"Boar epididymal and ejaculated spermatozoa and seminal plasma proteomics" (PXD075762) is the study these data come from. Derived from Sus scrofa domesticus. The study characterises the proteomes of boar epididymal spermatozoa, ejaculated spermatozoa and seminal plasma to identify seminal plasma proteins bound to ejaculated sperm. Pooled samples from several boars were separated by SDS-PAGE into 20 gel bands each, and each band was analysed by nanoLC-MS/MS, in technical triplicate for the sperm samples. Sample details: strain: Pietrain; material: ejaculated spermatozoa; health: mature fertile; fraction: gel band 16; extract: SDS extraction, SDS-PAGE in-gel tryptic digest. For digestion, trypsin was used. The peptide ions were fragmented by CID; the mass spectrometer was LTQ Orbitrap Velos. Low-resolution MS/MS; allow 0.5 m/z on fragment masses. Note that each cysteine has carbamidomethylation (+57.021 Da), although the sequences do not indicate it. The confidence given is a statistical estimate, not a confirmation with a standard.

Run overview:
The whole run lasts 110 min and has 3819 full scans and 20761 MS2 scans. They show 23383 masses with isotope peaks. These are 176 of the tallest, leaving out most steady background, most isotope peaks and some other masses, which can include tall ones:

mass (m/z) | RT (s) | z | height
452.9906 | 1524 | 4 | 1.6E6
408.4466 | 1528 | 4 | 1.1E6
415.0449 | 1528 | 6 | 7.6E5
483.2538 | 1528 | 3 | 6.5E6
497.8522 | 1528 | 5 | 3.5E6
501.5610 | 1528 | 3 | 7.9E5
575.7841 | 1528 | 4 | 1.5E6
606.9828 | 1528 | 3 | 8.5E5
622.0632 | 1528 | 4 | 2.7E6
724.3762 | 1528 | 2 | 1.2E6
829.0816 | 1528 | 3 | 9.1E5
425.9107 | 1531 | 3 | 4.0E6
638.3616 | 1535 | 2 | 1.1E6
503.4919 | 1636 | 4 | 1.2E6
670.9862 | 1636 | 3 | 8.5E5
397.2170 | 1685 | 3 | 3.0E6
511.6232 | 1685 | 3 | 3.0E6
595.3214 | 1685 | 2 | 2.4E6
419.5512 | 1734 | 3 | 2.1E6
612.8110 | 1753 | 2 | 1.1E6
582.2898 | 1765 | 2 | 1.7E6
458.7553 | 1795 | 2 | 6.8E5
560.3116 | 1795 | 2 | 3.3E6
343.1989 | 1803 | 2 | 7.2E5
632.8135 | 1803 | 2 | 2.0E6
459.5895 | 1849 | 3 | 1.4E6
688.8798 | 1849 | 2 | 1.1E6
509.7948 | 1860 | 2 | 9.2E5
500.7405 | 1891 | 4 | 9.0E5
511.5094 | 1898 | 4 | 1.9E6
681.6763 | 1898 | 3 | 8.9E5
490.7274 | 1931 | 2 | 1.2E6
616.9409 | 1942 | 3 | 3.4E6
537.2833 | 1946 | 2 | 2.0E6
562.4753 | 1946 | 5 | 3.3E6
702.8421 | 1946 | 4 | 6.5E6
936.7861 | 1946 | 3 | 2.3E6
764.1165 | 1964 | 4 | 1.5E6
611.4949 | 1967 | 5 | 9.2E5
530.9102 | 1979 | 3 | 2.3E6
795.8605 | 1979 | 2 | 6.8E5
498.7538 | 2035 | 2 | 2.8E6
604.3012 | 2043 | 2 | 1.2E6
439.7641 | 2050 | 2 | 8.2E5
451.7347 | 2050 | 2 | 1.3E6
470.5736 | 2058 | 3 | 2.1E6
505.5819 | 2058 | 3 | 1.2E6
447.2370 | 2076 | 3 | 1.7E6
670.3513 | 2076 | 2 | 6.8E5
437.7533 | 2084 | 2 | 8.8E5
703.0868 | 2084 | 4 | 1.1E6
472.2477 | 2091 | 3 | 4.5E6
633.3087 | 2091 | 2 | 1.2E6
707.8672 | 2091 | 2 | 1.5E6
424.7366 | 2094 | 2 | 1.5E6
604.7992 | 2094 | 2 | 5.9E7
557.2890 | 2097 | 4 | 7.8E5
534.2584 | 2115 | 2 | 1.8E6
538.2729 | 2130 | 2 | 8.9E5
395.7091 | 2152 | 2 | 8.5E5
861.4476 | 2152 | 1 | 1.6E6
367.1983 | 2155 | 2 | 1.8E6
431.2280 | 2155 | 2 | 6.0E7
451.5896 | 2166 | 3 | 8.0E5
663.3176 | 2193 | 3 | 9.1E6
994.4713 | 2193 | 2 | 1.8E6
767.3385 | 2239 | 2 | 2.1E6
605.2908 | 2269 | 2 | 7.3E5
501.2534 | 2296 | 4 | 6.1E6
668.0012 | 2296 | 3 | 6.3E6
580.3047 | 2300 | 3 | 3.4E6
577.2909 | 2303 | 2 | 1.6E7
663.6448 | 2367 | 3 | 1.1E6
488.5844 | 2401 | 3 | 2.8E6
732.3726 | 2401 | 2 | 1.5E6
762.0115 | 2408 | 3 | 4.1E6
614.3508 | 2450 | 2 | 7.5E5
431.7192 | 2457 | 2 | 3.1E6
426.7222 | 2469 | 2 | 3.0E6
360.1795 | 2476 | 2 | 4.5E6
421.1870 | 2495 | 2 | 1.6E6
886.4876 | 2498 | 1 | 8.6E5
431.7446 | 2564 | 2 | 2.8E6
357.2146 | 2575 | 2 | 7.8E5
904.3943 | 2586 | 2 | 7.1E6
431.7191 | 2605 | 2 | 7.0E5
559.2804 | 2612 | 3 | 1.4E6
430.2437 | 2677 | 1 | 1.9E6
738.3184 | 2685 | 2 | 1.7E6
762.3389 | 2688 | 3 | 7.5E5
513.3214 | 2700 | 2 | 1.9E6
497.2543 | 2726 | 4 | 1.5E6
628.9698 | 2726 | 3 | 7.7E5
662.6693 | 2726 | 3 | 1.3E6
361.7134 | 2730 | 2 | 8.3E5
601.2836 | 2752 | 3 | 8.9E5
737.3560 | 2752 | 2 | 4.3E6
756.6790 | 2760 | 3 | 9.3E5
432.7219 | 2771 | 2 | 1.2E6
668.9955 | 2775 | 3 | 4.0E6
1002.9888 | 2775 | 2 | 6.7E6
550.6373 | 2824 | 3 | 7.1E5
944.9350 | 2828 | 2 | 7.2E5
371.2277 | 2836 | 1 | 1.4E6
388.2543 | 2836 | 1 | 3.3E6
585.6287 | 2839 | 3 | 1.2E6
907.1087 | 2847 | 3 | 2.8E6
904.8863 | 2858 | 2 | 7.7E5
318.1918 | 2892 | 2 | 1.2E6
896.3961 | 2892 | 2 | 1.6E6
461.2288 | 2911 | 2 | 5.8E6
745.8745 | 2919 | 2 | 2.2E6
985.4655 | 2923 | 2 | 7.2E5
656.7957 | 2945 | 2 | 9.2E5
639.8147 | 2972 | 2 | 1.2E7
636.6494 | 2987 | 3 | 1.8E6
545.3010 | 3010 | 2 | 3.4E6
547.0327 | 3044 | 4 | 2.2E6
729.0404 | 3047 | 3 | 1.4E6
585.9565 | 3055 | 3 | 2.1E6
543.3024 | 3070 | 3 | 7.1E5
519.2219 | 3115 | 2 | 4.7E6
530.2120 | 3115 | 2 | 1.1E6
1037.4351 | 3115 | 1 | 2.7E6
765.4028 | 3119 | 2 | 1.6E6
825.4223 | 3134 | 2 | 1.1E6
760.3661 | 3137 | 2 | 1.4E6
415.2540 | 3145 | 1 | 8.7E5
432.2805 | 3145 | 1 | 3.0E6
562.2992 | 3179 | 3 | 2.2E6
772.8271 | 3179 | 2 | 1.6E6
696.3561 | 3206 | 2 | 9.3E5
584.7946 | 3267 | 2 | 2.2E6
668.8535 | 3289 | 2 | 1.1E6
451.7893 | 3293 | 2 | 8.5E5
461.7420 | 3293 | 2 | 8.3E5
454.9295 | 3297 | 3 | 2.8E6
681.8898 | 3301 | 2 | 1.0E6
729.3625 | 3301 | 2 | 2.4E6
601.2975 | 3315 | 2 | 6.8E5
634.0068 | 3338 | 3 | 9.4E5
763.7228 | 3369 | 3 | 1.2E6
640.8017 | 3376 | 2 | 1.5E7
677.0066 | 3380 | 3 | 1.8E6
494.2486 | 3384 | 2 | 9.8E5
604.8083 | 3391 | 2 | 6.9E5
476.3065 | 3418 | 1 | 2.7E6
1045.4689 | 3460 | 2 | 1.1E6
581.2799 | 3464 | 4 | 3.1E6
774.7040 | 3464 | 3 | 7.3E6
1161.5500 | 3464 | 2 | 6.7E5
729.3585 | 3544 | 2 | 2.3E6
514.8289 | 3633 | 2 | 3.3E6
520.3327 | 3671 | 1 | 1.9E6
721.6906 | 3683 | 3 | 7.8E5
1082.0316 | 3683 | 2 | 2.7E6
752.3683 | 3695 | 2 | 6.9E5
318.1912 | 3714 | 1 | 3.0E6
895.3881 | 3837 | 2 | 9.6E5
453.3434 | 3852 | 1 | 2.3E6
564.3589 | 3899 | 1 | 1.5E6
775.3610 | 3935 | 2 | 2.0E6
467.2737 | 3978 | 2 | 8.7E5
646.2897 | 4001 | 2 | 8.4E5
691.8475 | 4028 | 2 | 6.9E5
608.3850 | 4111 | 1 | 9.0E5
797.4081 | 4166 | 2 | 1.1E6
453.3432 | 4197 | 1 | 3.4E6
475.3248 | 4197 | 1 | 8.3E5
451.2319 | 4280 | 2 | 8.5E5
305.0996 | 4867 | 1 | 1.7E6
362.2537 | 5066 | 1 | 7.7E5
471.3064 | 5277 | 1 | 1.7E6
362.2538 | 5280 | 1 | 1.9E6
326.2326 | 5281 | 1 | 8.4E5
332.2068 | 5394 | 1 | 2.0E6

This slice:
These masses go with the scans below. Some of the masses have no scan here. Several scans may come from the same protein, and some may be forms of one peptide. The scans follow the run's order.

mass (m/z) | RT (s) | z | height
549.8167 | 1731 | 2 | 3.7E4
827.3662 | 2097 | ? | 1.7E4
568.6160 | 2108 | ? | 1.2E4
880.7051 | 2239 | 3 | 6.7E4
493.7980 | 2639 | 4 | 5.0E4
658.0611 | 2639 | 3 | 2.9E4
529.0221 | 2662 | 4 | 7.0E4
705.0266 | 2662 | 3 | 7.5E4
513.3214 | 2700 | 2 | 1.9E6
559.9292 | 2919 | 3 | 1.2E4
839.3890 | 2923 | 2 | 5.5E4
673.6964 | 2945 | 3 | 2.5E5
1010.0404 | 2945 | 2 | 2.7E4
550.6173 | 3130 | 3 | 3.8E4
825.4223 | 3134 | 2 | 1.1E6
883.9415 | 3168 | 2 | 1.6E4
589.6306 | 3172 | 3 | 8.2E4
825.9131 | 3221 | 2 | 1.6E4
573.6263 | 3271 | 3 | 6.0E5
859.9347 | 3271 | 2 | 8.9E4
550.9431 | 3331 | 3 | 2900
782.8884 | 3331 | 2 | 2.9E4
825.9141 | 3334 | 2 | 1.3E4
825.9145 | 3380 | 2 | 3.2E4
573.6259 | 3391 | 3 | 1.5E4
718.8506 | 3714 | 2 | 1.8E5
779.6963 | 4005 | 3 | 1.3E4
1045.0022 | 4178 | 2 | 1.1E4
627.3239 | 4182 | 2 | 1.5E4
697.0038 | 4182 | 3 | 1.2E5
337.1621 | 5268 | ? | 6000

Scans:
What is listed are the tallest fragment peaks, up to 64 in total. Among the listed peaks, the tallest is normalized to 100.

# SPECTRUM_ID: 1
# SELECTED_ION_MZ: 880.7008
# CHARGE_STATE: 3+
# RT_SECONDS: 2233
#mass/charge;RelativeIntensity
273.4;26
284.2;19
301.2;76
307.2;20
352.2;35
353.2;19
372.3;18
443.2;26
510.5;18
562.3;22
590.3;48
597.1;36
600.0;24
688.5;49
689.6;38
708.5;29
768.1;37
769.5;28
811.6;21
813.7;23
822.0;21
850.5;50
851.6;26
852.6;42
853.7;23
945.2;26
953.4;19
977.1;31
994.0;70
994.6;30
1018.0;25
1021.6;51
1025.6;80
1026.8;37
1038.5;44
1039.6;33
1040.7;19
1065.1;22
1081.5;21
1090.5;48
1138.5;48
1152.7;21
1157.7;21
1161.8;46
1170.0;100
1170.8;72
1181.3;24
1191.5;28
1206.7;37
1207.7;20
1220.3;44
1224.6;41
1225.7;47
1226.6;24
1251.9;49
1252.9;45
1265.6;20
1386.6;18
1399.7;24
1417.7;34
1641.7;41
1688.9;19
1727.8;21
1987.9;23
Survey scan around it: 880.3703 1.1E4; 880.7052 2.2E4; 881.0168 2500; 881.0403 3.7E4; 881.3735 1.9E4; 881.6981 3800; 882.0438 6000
Proposed peptide: HYCEPYTSWCQ[+0.9840]EM[+15.9949]YSQTKPK (confidence 55%) or HYCEPYTSWCQEM[+15.9949]YSQTKPK isolated at M+1 (confidence 20%) or HYCEPYTSWCQEM[+15.9949]YSQ[+0.9840]TKPK (confidence 20%)
From: MICOS complex subunit (APOO, A0A8D1MC70)
Peak assignments, taking the likeliest candidate:
273.4 → a(2)
284.2 → b(2)-NH3
301.2 → b(2)
372.3 → y(3)
443.2 → b(3)-H2O
562.3 → a(4)
590.3 → b(4)
688.5 → y(6)
822.0 → b(12)²⁺
850.5 → b(6)
851.6 → y(7)
977.1 → b(14)²⁺
1038.5 → b(8)
1039.6 → b(8) iso1
1090.5 → y(17)²⁺
1224.6 → b(9)
1251.9 → y(19)²⁺
1399.7 → y(11)-NH3

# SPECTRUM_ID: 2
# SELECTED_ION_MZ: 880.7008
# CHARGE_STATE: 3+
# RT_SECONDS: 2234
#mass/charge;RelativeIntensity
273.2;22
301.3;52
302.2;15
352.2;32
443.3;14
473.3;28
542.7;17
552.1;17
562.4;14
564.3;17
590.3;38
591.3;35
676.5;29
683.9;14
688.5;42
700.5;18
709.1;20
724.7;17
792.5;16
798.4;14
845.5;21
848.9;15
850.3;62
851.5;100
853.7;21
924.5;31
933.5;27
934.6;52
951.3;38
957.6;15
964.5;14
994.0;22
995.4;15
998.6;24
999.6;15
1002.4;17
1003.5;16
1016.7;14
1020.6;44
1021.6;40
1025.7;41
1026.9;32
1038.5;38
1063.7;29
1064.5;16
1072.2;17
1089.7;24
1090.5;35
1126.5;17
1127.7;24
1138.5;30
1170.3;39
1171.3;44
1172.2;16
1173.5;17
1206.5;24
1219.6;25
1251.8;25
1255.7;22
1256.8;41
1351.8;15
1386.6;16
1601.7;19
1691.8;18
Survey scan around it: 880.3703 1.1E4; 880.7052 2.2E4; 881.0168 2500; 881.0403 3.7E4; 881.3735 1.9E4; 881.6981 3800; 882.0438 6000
Proposed peptide: HYCEPYTSWCQ[+0.9840]EM[+15.9949]YSQTKPK (confidence 95%)
From: MICOS complex subunit (APOO, A0A8D1MC70)
Peak assignments:
273.2 → a(2)
301.3 → b(2)
443.3 → b(3)-H2O
473.3 → y(4)
562.4 → a(4)
564.3 → y(13)³⁺ or y(9)²⁺
590.3 → b(4)
683.9 → b(10)-H2O²⁺
688.5 → y(6)
709.1 → y(11)²⁺
845.5 → y(13)²⁺
850.3 → b(6)
851.5 → y(7)
933.5 → b(7)-H2O
951.3 → b(7)
998.6 → y(8)
999.6 → y(8) iso1
1020.6 → b(15)²⁺
1025.7 → y(16)²⁺
1038.5 → b(8)
1090.5 → y(17)²⁺
1127.7 → y(9)
1170.3 → y(18)²⁺
1206.5 → b(9)-H2O
1256.8 → y(10)

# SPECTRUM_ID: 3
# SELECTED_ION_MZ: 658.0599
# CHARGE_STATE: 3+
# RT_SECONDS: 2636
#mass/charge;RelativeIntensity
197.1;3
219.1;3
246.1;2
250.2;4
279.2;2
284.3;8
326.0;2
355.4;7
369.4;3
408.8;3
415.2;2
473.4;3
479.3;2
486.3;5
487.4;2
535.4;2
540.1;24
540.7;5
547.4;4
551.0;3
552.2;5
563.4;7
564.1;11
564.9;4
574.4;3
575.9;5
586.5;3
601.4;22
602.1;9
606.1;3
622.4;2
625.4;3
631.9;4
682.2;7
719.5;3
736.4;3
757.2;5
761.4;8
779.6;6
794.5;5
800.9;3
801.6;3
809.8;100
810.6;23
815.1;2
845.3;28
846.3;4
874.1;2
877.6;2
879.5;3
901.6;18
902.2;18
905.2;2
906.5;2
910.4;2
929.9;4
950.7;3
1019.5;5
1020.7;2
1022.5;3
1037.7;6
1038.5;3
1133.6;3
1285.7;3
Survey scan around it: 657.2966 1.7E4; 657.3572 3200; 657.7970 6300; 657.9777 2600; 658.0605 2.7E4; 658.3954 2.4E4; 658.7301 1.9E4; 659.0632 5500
Proposed peptide: AVIAPSALVGKRPPEPTIR (confidence 99%)
From: NADH dehydrogenase [ubiquinone] 1 beta subcomplex subunit 11, mitochondrial (NDUFB11, A0A8D0MYP2)
Peak assignments:
284.3 → b(3)
355.4 → b(4)
486.3 → y(4)
487.4 → y(4) iso1
540.1 → y(15)³⁺
547.4 → y(9)²⁺
564.1 → y(16)³⁺
575.9 → y(10)²⁺
601.4 → y(17)³⁺
625.4 → y(11)²⁺
682.2 → y(12)²⁺
809.8 → y(15)²⁺ or y(7)
845.3 → y(16)²⁺
879.5 → b(10)
901.6 → y(17)²⁺

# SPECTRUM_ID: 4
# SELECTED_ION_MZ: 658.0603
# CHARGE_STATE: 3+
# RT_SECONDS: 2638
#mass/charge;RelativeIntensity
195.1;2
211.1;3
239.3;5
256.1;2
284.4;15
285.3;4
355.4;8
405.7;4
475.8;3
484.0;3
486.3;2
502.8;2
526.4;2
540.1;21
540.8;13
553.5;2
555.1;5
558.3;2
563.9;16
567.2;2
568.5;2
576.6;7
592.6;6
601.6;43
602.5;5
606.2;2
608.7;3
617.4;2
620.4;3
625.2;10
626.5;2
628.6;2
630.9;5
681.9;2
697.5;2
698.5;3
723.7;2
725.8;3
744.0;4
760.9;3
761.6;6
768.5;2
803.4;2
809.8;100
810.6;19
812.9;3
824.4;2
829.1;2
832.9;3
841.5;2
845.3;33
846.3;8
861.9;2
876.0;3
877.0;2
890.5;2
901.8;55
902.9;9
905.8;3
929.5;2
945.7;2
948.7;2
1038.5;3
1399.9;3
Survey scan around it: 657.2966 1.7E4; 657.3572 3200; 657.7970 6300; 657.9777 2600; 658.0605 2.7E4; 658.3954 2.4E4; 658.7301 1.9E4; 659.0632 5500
The same precursor as scan 3 and at about the same time. The peaks in common include scan 3's b(3), b(4), y(11)²⁺, y(15)³⁺, y(16)²⁺, y(16)³⁺, y(17)²⁺ and y(17)³⁺.
Proposed peptide: AVIAPSALVGKRPPEPTIR (confidence 99%)
From: NADH dehydrogenase [ubiquinone] 1 beta subcomplex subunit 11, mitochondrial (NDUFB11, A0A8D0MYP2)
Peak assignments:
284.4 → b(3)
355.4 → b(4)
540.1 → y(15)³⁺
563.9 → y(16)³⁺
592.6 → b(7)-H2O
601.6 → y(17)³⁺
625.2 → y(11)²⁺
723.7 → b(8)
744.0 → b(15)²⁺
809.8 → y(15)²⁺ or y(7)
845.3 → y(16)²⁺
901.8 → y(17)²⁺

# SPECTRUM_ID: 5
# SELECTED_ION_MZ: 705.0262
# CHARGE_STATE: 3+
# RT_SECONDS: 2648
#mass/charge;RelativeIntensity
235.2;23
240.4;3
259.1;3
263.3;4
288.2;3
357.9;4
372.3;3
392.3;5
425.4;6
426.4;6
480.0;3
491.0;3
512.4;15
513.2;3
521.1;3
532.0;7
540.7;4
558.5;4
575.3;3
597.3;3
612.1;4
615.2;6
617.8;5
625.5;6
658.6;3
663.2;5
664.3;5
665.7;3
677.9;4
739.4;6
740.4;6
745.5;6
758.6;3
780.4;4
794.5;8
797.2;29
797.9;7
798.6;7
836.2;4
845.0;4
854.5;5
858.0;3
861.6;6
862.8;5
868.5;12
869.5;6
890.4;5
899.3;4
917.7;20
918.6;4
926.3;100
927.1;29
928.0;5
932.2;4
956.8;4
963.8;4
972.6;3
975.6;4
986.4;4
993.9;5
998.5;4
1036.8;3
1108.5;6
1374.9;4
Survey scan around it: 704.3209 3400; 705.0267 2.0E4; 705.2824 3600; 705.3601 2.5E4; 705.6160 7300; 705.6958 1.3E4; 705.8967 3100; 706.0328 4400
Proposed peptide: YVEEPRTQLEENISHLR (confidence 99%)
From: MICOS complex subunit (APOO, A0A8D1MC70)
Peak assignments:
235.2 → a(2)
263.3 → b(2)
288.2 → y(2)
392.3 → b(3)
425.4 → y(3)
512.4 → y(4)
625.5 → y(5)
797.2 → y(13)²⁺
845.0 → b(14)²⁺
861.6 → y(14)²⁺
868.5 → y(7)
869.5 → y(7) iso1
917.7 → y(15)-NH3²⁺
926.3 → y(15)²⁺

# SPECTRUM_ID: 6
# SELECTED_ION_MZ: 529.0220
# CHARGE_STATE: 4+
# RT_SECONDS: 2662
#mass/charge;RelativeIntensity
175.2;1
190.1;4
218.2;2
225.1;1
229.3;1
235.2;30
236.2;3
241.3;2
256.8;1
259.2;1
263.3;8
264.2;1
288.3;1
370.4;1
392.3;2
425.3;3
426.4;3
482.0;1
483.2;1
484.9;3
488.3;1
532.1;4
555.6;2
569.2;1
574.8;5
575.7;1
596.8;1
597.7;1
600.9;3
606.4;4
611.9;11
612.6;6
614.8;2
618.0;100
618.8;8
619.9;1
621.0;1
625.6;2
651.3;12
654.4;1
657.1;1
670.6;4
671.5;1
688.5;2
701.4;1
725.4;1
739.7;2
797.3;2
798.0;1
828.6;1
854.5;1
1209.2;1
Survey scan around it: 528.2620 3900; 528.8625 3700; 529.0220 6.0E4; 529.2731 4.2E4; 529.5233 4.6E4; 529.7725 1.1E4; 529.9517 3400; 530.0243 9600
The same neutral mass as scan 5, at another charge and at about the same time. Recurring here: that scan's b(2), y(3) and y(13)²⁺.
Proposed peptide: YVEEPRTQLEENISHLR (confidence 99%)
From: MICOS complex subunit (APOO, A0A8D1MC70)
Peak assignments:
235.2 → a(2)
263.3 → b(2)
425.3 → y(3)
532.1 → y(13)³⁺
574.8 → y(14)³⁺
618.0 → y(15)³⁺
670.6 → y(11)²⁺
797.3 → y(13)²⁺

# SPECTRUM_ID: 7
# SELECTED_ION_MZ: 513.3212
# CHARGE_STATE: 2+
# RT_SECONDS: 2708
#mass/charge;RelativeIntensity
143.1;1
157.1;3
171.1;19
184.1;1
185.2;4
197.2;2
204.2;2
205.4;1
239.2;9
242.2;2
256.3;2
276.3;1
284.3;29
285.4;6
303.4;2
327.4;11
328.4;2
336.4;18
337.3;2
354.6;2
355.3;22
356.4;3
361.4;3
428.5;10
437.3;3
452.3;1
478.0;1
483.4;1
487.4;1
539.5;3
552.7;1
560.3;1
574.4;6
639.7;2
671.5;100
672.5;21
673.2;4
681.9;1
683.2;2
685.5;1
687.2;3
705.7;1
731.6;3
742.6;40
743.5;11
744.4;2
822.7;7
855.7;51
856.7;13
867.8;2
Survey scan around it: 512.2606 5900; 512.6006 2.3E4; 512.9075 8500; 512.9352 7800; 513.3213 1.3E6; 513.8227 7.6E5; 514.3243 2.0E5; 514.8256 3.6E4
Compared with scan 3, the neutral mass is about 946.53 Da lighter. Shared peaks include scan 3's b(3) and b(4). Shifted by that mass, divided by the ion's charge: scan 3's y(17)²⁺ to 428.5 (y(9)²⁺ here).
Proposed peptide: AVIAPSALVGK (confidence 99%)
From: NADH dehydrogenase [ubiquinone] 1 beta subcomplex subunit 11, mitochondrial (NDUFB11, A0A8D0MYP2)
Peak assignments:
171.1 → b(2)
204.2 → y(2)
256.3 → a(3)
284.3 → b(3)
303.4 → y(3)
327.4 → a(4)
336.4 → y(7)²⁺
355.3 → b(4)
356.4 → b(4) iso1
428.5 → y(9)²⁺
452.3 → b(5)
539.5 → b(6)
574.4 → y(6)
671.5 → y(7)
672.5 → y(7) iso1
742.6 → y(8)
743.5 → y(8) iso1
822.7 → b(9)
855.7 → y(9)
856.7 → y(9) iso1

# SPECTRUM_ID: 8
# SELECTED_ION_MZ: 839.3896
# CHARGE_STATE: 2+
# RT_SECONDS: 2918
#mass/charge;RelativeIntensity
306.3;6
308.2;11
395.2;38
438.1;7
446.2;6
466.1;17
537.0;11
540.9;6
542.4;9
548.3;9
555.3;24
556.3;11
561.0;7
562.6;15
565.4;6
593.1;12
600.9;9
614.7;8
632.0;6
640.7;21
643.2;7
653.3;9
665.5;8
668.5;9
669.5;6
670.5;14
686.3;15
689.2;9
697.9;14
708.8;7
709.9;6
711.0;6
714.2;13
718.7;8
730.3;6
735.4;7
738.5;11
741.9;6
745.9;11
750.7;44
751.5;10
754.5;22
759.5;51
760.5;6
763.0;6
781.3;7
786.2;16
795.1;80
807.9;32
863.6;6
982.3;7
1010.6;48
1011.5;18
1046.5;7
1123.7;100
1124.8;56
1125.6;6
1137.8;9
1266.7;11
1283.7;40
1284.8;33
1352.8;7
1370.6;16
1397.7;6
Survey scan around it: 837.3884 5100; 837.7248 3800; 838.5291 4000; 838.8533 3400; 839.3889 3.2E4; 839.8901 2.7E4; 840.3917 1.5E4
Proposed peptide: AVLQEGHQFLCSM[+15.9949]AA (confidence 99%)
From: Bis(5'-nucleosyl)-tetraphosphatase [asymmetrical] (NUDT2, P50584)
Peak assignments:
308.2 → y(3)
395.2 → y(4)
540.9 → y(9)²⁺
555.3 → y(5)
556.3 → y(5) iso1
562.6 → b(10)²⁺
668.5 → y(6)
697.9 → y(12)²⁺
735.4 → b(7)
754.5 → y(13)²⁺
759.5 → b(13)²⁺
795.1 → b(14)²⁺ or y(14)-H2O²⁺
863.6 → b(8)
1010.6 → b(9)
1011.5 → b(9) iso1
1123.7 → b(10)
1124.8 → b(10) iso1
1266.7 → y(11) or b(11)-NH3
1283.7 → b(11)
1284.8 → b(11) iso1
1352.8 → b(12)-H2O
1370.6 → b(12)

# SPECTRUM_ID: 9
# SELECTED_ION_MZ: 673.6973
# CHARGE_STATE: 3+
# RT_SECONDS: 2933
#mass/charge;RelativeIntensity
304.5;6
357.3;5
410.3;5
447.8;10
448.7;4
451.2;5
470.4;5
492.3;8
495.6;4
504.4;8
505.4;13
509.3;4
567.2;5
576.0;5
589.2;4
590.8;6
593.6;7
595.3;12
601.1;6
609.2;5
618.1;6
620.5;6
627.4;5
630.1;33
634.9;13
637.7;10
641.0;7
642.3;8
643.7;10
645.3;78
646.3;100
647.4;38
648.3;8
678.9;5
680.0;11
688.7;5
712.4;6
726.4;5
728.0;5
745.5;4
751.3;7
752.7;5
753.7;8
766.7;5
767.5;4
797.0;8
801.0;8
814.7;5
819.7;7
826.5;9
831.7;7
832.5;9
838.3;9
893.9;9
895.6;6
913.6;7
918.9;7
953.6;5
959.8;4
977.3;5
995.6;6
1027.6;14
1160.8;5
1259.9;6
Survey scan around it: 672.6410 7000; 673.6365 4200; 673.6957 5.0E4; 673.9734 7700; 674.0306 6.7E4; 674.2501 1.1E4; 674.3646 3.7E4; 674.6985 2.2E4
Proposed peptide: LDAM[+15.9949]SLLAAKASGELASNIK (confidence 90%)
From: Nebulin-related-anchoring protein (NRAP, A0A8D1FTZ5)
Peak assignments:
357.3 → y(3)-NH3
495.6 → y(10)²⁺
627.4 → y(6)-H2O
630.1 → y(13)²⁺ or y(19)-H2O³⁺
645.3 → y(6)
953.6 → y(19)²⁺
1259.9 → y(13)

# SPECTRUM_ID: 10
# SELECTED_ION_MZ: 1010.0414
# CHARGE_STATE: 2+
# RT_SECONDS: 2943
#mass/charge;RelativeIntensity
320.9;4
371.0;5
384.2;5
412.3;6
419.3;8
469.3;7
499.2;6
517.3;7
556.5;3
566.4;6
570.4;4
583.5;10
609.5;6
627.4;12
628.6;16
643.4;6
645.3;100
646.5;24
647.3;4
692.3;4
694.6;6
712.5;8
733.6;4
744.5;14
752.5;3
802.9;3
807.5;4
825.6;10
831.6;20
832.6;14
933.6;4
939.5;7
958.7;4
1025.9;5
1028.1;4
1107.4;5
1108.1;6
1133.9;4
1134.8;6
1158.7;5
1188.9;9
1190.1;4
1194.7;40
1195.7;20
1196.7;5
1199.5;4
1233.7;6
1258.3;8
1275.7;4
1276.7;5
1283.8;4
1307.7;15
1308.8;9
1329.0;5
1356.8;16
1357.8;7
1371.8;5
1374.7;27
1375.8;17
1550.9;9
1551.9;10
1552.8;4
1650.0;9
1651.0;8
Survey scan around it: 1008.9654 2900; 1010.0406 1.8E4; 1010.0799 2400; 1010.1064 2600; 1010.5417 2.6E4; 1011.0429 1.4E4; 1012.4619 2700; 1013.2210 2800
Proposed peptide: AAVKVNELSLYSVPEGQSK (confidence 99%)
From: MICOS complex subunit (APOO, A0A8D1MC70)
Peak assignments:
419.3 → y(4)
566.4 → b(6)-NH3
583.5 → b(6)
627.4 → y(6)-H2O
645.3 → y(6)
646.5 → y(6) iso1
694.6 → b(7)-H2O
712.5 → b(7)
744.5 → y(7)
807.5 → b(8)-H2O
825.6 → b(8)
831.6 → y(8)
1188.9 → b(11)
1190.1 → b(11) iso1
1194.7 → y(11)
1195.7 → y(11) iso1
1275.7 → b(12)
1307.7 → y(12)
1308.8 → y(12) iso1
1356.8 → b(13)-H2O
1374.7 → b(13)
1375.8 → b(13) iso1
1550.9 → y(14)
1551.9 → y(14) iso1
1650.0 → y(15)
1651.0 → y(15) iso1

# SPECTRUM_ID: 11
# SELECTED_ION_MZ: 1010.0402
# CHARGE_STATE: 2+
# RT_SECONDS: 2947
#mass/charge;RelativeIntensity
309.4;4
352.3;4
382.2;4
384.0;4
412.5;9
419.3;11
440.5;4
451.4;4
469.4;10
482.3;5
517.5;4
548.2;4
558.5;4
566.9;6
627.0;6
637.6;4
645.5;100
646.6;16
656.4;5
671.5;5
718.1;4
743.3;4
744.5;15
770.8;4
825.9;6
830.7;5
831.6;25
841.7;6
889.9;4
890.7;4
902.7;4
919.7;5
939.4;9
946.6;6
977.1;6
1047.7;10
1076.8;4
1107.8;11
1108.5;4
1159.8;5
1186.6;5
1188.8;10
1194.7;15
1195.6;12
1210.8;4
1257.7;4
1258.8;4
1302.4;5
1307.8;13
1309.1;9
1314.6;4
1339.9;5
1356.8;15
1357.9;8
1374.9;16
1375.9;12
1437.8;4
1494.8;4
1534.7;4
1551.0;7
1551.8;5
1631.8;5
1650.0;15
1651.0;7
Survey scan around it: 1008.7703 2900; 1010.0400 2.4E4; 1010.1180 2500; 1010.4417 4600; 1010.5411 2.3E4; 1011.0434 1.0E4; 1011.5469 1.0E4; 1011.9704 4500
The same precursor as scan 10 and at about the same time. The peaks in common include that scan's y(4), y(6), y(7), y(8), y(11), y(12), y(14) and y(15).
Proposed peptide: AAVKVNELSLYSVPEGQSK (confidence 99%)
From: MICOS complex subunit (APOO, A0A8D1MC70)
Peak assignments:
352.3 → b(4)-H2O
419.3 → y(4)
451.4 → b(5)-H2O
469.4 → b(5)
645.5 → y(6)
646.6 → y(6) iso1
744.5 → y(7)
831.6 → y(8)
939.4 → y(17)²⁺
1107.8 → y(10)
1188.8 → b(11)
1194.7 → y(11)
1195.6 → y(11) iso1
1258.8 → b(12)-NH3
1307.8 → y(12)
1356.8 → b(13)-H2O
1374.9 → b(13)
1375.9 → b(13) iso1
1551.0 → y(14)
1551.8 → y(14) iso1
1650.0 → y(15)
1651.0 → y(15) iso1

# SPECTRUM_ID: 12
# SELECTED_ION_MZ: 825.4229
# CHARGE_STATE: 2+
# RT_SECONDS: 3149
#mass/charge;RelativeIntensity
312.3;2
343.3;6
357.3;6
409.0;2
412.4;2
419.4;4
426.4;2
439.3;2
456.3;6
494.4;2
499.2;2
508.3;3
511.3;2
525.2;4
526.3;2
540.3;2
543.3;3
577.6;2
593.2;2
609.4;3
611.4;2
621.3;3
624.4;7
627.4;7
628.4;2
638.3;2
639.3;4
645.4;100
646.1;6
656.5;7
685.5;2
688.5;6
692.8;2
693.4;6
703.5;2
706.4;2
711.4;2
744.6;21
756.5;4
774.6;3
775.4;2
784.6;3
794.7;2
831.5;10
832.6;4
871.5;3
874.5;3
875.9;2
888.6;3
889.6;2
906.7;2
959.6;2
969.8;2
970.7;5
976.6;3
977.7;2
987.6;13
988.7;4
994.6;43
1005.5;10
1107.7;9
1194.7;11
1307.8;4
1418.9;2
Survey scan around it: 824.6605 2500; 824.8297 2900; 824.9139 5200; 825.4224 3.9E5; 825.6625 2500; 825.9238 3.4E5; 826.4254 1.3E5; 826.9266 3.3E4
Compared with scan 11, this peptide measures about 369.23 Da lighter. The peaks in common include scan 11's y(4), y(6), y(7), y(8), y(10), y(11) and y(12). Moved by the same mass: scan 11's b(13) to 1005.5 (b(9) here).
Proposed peptide: VNELSLYSVPEGQSK (confidence 99%)
From: MICOS complex subunit (APOO, A0A8D1MC70)
Peak assignments:
343.3 → b(3)
419.4 → y(4)
439.3 → b(4)-NH3
456.3 → b(4)
543.3 → b(5)
627.4 → y(6)-H2O
639.3 → b(6)-NH3
645.4 → y(6)
656.5 → b(6)
744.6 → y(7)
831.5 → y(8)
832.6 → y(8) iso1
888.6 → b(8)-H2O
976.6 → y(9)-H2O
987.6 → b(9)-H2O
994.6 → y(9)
1005.5 → b(9)
1107.7 → y(10)
1194.7 → y(11)
1307.8 → y(12)

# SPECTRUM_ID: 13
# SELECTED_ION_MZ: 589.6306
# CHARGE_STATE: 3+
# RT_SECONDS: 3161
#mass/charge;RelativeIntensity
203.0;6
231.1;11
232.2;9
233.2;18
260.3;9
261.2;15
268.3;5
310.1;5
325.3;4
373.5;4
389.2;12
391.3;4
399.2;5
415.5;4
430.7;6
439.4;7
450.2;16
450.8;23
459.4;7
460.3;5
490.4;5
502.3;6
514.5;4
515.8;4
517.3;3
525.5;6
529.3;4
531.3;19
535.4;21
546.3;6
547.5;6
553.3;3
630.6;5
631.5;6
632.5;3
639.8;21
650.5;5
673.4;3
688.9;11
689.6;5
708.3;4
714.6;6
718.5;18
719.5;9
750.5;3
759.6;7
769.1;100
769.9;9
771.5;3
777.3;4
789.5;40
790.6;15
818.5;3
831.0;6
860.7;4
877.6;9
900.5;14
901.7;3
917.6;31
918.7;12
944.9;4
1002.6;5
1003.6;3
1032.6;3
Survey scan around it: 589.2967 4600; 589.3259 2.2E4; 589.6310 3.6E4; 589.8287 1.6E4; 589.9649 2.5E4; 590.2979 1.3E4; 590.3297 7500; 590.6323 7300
Proposed peptide: TECVWTLQVDPKYK (confidence 99%)
From: Major seminal plasma glycoprotein PSP-I (P35495)
Peak assignments:
231.1 → b(2)
389.2 → b(6)²⁺
391.3 → b(3)
439.4 → y(7)²⁺
490.4 → b(4)
535.4 → y(4)
639.8 → y(10)²⁺
650.5 → y(5)
688.9 → y(11)²⁺
769.1 → y(12)²⁺
777.3 → b(6)
877.6 → y(7)

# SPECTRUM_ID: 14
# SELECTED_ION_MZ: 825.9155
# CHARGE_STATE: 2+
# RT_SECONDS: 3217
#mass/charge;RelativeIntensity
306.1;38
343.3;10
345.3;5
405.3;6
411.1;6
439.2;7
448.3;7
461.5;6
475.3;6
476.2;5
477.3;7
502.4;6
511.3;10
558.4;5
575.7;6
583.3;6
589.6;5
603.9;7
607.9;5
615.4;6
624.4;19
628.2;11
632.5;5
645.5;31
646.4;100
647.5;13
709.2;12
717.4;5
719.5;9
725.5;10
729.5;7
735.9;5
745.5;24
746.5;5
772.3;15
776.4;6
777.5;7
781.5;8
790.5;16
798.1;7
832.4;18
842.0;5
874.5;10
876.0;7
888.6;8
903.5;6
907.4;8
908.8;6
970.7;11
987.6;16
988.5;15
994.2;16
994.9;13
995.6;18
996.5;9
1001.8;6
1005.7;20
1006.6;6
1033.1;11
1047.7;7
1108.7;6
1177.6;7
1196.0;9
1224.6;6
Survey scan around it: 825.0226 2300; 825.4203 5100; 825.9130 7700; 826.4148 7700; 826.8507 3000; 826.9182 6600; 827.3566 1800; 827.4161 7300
Proposed peptide: VNELSLYSVPEGQ[+0.9840]SK (confidence 90%)
From: MICOS complex subunit (APOO, A0A8D1MC70)
Peak assignments:
343.3 → b(3)
345.3 → y(3)-H2O
646.4 → y(6)
647.5 → y(6) iso1
719.5 → y(13)²⁺
745.5 → y(7)
746.5 → y(7) iso1
832.4 → y(8)
888.6 → b(8)-H2O
987.6 → b(9)-H2O
995.6 → y(9)
996.5 → y(9) iso1
1005.7 → b(9)
1006.6 → b(9) iso1
1108.7 → y(10)
1177.6 → y(11)-H2O

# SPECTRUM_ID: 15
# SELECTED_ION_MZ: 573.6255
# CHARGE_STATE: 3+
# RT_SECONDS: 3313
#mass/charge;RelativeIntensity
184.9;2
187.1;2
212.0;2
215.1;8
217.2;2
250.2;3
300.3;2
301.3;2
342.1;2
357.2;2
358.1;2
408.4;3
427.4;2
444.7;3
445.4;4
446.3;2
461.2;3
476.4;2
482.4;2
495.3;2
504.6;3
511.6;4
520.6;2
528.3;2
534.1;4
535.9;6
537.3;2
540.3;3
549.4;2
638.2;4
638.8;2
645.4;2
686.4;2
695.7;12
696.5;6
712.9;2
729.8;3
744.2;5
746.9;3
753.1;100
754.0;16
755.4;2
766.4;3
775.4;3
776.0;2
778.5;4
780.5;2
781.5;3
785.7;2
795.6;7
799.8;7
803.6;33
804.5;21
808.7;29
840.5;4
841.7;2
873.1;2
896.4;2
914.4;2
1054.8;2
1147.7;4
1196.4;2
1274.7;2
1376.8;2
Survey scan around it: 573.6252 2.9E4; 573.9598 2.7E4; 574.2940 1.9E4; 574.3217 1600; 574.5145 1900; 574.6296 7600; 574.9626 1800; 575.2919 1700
Proposed peptide: LTDDYGTIFTYKGPK (confidence 99%)
From: Major seminal plasma glycoprotein PSP-I (P35495)
Peak assignments:
215.1 → b(2)
427.4 → b(4)-H2O
445.4 → b(4)
638.2 → y(11)²⁺
686.4 → y(12)-H2O²⁺
695.7 → y(12)²⁺
753.1 → y(13)²⁺
766.4 → b(7)
803.6 → y(14)²⁺
840.5 → y(7)
1274.7 → y(11)

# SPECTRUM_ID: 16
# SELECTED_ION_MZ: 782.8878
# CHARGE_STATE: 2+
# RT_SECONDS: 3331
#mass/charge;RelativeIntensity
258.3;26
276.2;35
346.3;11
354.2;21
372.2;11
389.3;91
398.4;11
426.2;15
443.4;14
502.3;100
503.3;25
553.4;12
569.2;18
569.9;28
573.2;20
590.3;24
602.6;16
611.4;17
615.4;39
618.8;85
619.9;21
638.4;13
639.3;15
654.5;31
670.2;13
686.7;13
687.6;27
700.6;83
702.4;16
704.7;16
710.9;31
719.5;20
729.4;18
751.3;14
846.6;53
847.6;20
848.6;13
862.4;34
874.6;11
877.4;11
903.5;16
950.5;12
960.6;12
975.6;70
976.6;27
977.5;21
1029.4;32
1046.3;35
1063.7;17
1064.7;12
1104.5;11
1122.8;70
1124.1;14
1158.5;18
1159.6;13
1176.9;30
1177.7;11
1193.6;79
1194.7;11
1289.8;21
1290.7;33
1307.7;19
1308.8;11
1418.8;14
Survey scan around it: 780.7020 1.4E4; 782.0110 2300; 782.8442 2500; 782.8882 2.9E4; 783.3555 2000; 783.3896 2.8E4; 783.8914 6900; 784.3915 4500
Proposed peptide: SGLNAM[+15.9949]ECALLLEK (confidence 99%)
From: Ferritin (FTMT, A0A8D1NHQ0)
Peak assignments:
258.3 → b(3)
276.2 → y(2)
354.2 → b(4)-H2O
372.2 → b(4)
389.3 → y(3)
426.2 → b(5)-NH3
443.4 → b(5)
502.3 → y(4)
503.3 → y(4) iso1
573.2 → b(6)-NH3
590.3 → b(6)
615.4 → y(5)
654.5 → y(11)²⁺
686.7 → y(6)
710.9 → y(12)²⁺
719.5 → b(7)
846.6 → y(7)
847.6 → y(7) iso1
950.5 → b(9)
975.6 → y(8)
976.6 → y(8) iso1
1063.7 → b(10)
1064.7 → b(10) iso1
1104.5 → y(9)-H2O
1122.8 → y(9)
1158.5 → b(11)-H2O
1193.6 → y(10)
1194.7 → y(10) iso1
1289.8 → b(12)
1307.7 → y(11)
1308.8 → y(11) iso1
1418.8 → b(13)

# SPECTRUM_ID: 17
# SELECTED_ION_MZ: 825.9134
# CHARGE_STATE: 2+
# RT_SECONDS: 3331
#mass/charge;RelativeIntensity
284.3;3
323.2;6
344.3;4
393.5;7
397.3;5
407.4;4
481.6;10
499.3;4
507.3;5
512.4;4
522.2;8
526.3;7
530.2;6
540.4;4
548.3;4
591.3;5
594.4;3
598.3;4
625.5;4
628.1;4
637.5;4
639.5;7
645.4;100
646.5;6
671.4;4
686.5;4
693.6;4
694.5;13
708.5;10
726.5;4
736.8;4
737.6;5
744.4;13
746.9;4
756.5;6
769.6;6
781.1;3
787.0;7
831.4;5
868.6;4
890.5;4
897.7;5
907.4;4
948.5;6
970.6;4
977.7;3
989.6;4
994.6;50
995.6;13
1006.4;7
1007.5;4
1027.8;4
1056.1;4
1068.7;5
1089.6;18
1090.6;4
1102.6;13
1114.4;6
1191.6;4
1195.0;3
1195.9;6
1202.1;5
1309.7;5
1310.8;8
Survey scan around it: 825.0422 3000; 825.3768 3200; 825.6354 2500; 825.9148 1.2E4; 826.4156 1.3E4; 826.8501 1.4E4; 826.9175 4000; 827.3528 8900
Against scan 12, this peptide measures about 0.98 Da heavier. Recurring here: that scan's y(6), y(7), y(8) and y(9).
Proposed peptide: VN[+0.9840]ELSLYSVPEGQSK (confidence 95%)
From: MICOS complex subunit (APOO, A0A8D1MC70)
Peak assignments:
526.3 → b(5)-H2O
530.2 → y(5)-H2O
548.3 → y(5)
639.5 → b(6)-H2O
645.4 → y(6)
646.5 → y(6) iso1
726.5 → y(7)-H2O
744.4 → y(7)
831.4 → y(8)
890.5 → b(8)-NH3
907.4 → b(8)
989.6 → b(9)-NH3
994.6 → y(9)
995.6 → y(9) iso1
1006.4 → b(9)
1007.5 → b(9) iso1
1089.6 → y(10)-H2O

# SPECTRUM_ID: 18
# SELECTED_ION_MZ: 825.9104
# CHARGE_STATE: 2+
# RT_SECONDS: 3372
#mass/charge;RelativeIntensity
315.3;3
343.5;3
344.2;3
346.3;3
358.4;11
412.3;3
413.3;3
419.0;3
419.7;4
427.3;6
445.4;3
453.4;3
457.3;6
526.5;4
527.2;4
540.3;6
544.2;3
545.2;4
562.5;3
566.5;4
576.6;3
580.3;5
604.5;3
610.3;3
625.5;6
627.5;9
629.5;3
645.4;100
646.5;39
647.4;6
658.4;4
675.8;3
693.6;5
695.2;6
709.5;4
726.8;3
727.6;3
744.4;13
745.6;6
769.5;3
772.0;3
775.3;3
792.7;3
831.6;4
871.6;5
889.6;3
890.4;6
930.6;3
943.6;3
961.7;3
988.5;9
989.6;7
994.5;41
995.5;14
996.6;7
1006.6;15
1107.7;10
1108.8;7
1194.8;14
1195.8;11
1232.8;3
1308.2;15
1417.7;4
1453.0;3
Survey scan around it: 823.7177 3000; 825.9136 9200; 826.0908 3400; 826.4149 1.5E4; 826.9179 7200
Same precursor as scan 17. The peaks in common include that scan's b(9), y(6), y(7), y(8) and y(9).
Proposed peptide: VN[+0.9840]ELSLYSVPEGQSK (confidence 95%)
From: MICOS complex subunit (APOO, A0A8D1MC70)
Peak assignments:
457.3 → b(4)
526.5 → b(5)-H2O
527.2 → b(5)-NH3
544.2 → b(5)
627.5 → y(6)-H2O
629.5 → a(6)
645.4 → y(6)
646.5 → y(6) iso1
744.4 → y(7)
745.6 → y(7) iso1
831.6 → y(8)
889.6 → b(8)-H2O
890.4 → b(8)-NH3
988.5 → b(9)-H2O
994.5 → y(9)
995.5 → y(9) iso1
1006.6 → b(9)
1107.7 → y(10)
1108.8 → y(10) iso1
1194.8 → y(11)
1195.8 → y(11) iso1
1232.8 → b(11)
1417.7 → b(13)

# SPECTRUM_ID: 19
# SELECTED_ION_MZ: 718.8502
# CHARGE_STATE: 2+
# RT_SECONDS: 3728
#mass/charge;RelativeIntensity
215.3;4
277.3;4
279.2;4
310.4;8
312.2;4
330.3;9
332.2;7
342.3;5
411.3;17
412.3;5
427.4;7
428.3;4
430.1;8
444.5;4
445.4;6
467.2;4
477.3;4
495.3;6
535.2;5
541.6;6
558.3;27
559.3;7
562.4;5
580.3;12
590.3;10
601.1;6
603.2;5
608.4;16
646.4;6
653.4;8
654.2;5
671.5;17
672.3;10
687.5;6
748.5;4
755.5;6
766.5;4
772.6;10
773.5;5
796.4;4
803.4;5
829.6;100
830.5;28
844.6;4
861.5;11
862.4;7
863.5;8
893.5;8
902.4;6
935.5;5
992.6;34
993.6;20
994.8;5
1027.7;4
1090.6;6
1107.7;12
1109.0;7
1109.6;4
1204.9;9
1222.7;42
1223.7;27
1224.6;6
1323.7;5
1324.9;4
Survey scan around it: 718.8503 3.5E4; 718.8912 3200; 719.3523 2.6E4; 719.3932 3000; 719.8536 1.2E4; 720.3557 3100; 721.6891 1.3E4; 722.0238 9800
Against scan 15, the neutral mass is about 282.17 Da lighter. Recurring here: scan 15's b(2), b(4) and b(7). Shifted by that mass: that scan's y(7) to 558.3 (y(4) here), y(11) to 992.6 (y(8) here).
Proposed peptide: LTDDYGTIFTYK (confidence 99%)
From: Major seminal plasma glycoprotein PSP-I (P35495)
Peak assignments:
215.3 → b(2)
310.4 → y(2)
312.2 → b(3)-H2O
330.3 → b(3)
411.3 → y(3)
412.3 → y(3) iso1
427.4 → b(4)-H2O
445.4 → b(4)
558.3 → y(4)
559.3 → y(4) iso1
580.3 → a(5)
590.3 → b(5)-H2O
608.4 → b(5)
671.5 → y(5)
672.3 → y(5) iso1
748.5 → b(7)-H2O
755.5 → y(6)-NH3
766.5 → b(7)
772.6 → y(6)
773.5 → y(6) iso1
829.6 → y(7)
830.5 → y(7) iso1
861.5 → b(8)-H2O
862.4 → b(8)-H2O iso1
992.6 → y(8)
993.6 → y(8) iso1
1090.6 → y(9)-NH3
1107.7 → y(9)
1109.6 → b(10)-H2O
1222.7 → y(10)
1223.7 → y(10) iso1
1323.7 → y(11)
1324.9 → y(11) iso1

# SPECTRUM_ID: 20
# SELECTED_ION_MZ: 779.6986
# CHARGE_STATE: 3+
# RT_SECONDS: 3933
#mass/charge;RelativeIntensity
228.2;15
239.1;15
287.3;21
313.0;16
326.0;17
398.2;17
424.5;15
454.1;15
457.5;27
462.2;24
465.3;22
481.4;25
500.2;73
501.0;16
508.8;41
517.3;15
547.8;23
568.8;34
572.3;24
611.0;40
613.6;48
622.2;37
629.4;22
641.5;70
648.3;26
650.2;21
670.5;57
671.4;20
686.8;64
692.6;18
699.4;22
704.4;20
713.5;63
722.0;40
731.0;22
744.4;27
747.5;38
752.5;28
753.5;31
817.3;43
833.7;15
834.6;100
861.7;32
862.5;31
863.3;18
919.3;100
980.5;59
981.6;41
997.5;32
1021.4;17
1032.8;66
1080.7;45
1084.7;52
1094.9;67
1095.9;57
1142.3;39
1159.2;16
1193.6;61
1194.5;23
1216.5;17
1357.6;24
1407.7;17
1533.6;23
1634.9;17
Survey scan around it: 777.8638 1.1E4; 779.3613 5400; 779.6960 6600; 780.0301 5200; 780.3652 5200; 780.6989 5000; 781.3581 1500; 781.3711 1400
Proposed peptide: ESHHPASSFN[+0.9840]VYFYGIPQGAK (confidence 35%) or ESHHPASSFNVYFYGIPQ[+0.9840]GAK (confidence 10%)
From: Seminal plasma sperm motility inhibitor (SPMI, Q28920), if the peptide is right
Peak assignments, taking the likeliest candidate:
500.2 → y(5)
501.0 → y(5) iso1
572.3 → y(10)²⁺
613.6 → y(6)
622.2 → y(11)²⁺
670.5 → y(7)
671.4 → y(7) iso1
833.7 → y(8)
834.6 → b(14)²⁺
919.3 → b(16)²⁺
980.5 → y(9) or b(9)
1357.6 → b(12) or y(12)

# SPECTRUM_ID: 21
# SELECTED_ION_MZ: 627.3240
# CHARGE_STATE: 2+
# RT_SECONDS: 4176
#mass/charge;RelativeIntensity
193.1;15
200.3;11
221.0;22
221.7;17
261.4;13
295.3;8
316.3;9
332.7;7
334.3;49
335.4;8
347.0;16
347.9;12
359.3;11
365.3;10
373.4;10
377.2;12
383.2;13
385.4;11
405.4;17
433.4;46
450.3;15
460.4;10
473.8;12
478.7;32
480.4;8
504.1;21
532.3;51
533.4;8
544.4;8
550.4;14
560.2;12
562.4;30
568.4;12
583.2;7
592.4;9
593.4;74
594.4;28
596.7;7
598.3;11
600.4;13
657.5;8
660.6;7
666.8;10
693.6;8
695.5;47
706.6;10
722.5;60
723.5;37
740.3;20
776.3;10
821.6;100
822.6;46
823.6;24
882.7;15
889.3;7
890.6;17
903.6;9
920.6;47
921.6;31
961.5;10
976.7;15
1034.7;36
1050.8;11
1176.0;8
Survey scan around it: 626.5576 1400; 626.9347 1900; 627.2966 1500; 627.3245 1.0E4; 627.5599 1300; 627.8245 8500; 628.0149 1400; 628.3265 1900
Proposed peptide: GYIVVEDLW[+31.9898]K (confidence 90%)
From: MICOS complex subunit (APOO, A0A8D1MC70)
Peak assignments:
193.1 → a(2)
221.0 → b(2)
316.3 → b(3)-H2O
334.3 → b(3)
365.3 → y(2)
405.4 → a(4)
433.4 → b(4)
460.4 → y(3)-H2O
532.3 → b(5)
533.4 → b(5) iso1
593.4 → y(4)
594.4 → y(4) iso1
722.5 → y(5)
776.3 → b(7)
821.6 → y(6)
822.6 → y(6) iso1
889.3 → b(8)
903.6 → y(7)-NH3
920.6 → y(7)
921.6 → y(7) iso1

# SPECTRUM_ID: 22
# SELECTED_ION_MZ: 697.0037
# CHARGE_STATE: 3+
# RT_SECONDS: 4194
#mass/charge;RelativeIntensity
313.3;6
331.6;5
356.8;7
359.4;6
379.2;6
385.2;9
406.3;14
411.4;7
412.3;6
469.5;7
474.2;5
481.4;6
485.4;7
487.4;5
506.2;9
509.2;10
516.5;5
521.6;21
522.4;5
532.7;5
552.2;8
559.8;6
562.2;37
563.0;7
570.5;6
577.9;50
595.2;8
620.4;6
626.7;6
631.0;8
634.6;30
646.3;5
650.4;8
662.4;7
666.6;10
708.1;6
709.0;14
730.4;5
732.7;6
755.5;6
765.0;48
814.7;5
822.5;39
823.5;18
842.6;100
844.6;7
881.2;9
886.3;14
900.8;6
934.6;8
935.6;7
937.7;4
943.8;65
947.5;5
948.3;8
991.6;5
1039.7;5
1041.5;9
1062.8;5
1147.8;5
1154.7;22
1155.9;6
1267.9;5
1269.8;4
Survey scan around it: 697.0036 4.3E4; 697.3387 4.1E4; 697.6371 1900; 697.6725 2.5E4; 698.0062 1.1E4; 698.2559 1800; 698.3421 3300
Proposed peptide: DSGHPASPYEIIFLRDSQG (confidence 90%)
From: Major seminal plasma glycoprotein PSP-I (P35495)
Peak assignments:
379.2 → b(4)-H2O
406.3 → y(4)
521.6 → b(10)²⁺
562.2 → y(5) or b(15)³⁺
577.9 → b(11)²⁺
634.6 → b(12)²⁺
708.1 → b(13)²⁺
822.5 → y(7)
823.5 → y(7) iso1
842.6 → b(15)²⁺
934.6 → b(17)-H2O²⁺
943.8 → b(17)²⁺
1041.5 → b(10)
1154.7 → b(11)
1155.9 → b(11) iso1

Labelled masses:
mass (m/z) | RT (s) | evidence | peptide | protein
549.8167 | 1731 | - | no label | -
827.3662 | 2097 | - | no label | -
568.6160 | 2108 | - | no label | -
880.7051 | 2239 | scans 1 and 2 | HYCEPYTSWCQ[+0.9840]EM[+15.9949]YSQTKPK | APOO
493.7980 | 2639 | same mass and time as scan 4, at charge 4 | AVIAPSALVGKRPPEPTIR | NDUFB11
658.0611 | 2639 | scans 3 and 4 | AVIAPSALVGKRPPEPTIR | NDUFB11
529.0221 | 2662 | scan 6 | YVEEPRTQLEENISHLR | APOO
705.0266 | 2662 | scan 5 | YVEEPRTQLEENISHLR | APOO
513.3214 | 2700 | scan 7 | AVIAPSALVGK | NDUFB11
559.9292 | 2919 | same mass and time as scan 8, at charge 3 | AVLQEGHQFLCSM[+15.9949]AA | NUDT2
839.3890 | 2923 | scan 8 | AVLQEGHQFLCSM[+15.9949]AA | NUDT2
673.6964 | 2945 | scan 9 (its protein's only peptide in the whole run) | LDAM[+15.9949]SLLAAKASGELASNIK | NRAP (rests on one peptide)
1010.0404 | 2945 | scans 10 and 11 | AAVKVNELSLYSVPEGQSK | APOO
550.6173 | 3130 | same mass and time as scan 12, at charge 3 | VNELSLYSVPEGQSK | APOO
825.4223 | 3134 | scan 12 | VNELSLYSVPEGQSK | APOO
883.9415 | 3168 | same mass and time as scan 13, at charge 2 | TECVWTLQVDPKYK | Major seminal plasma glycoprotein PSP-I (P35495)
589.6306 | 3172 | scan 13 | TECVWTLQVDPKYK | Major seminal plasma glycoprotein PSP-I (P35495)
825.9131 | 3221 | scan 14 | VNELSLYSVPEGQ[+0.9840]SK | APOO
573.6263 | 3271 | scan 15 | LTDDYGTIFTYKGPK | Major seminal plasma glycoprotein PSP-I (P35495)
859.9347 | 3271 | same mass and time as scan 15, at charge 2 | LTDDYGTIFTYKGPK | Major seminal plasma glycoprotein PSP-I (P35495)
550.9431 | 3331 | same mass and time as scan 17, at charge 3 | VN[+0.9840]ELSLYSVPEGQSK | APOO
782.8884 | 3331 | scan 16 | SGLNAM[+15.9949]ECALLLEK | FTMT
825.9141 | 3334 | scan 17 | VN[+0.9840]ELSLYSVPEGQSK | APOO
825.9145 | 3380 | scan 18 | VN[+0.9840]ELSLYSVPEGQSK | APOO
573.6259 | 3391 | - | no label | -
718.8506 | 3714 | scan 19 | LTDDYGTIFTYK | Major seminal plasma glycoprotein PSP-I (P35495)
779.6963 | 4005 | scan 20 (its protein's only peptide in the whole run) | ESHHPASSFN[+0.9840]VYFYGIPQGAK (only a guess) | SPMI, if the peptide is right (rests on one peptide)
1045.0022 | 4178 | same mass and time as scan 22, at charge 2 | DSGHPASPYEIIFLRDSQG | Major seminal plasma glycoprotein PSP-I (P35495)
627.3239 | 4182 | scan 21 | GYIVVEDLW[+31.9898]K | APOO
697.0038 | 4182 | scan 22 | DSGHPASPYEIIFLRDSQG | Major seminal plasma glycoprotein PSP-I (P35495)
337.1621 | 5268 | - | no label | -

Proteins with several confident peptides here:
- Scans 1, 2, 5, 6, 10, 11, 12, 14, 17, 18 and 21: 5 peptides of MICOS complex subunit (APOO, A0A8D1MC70). These scans cover residues 33-88 and 173-182 of its 198 residues.
- Scans 3, 4 and 7: 2 peptides of NADH dehydrogenase [ubiquinone] 1 beta subcomplex subunit 11, mitochondrial (NDUFB11, A0A8D0MYP2). These scans cover residues 36-54 of its 176 residues.
- Scans 13, 15, 19 and 22: 4 peptides of Major seminal plasma glycoprotein PSP-I (P35495). These scans cover residues 34-62 and 115-133 of its 133 residues.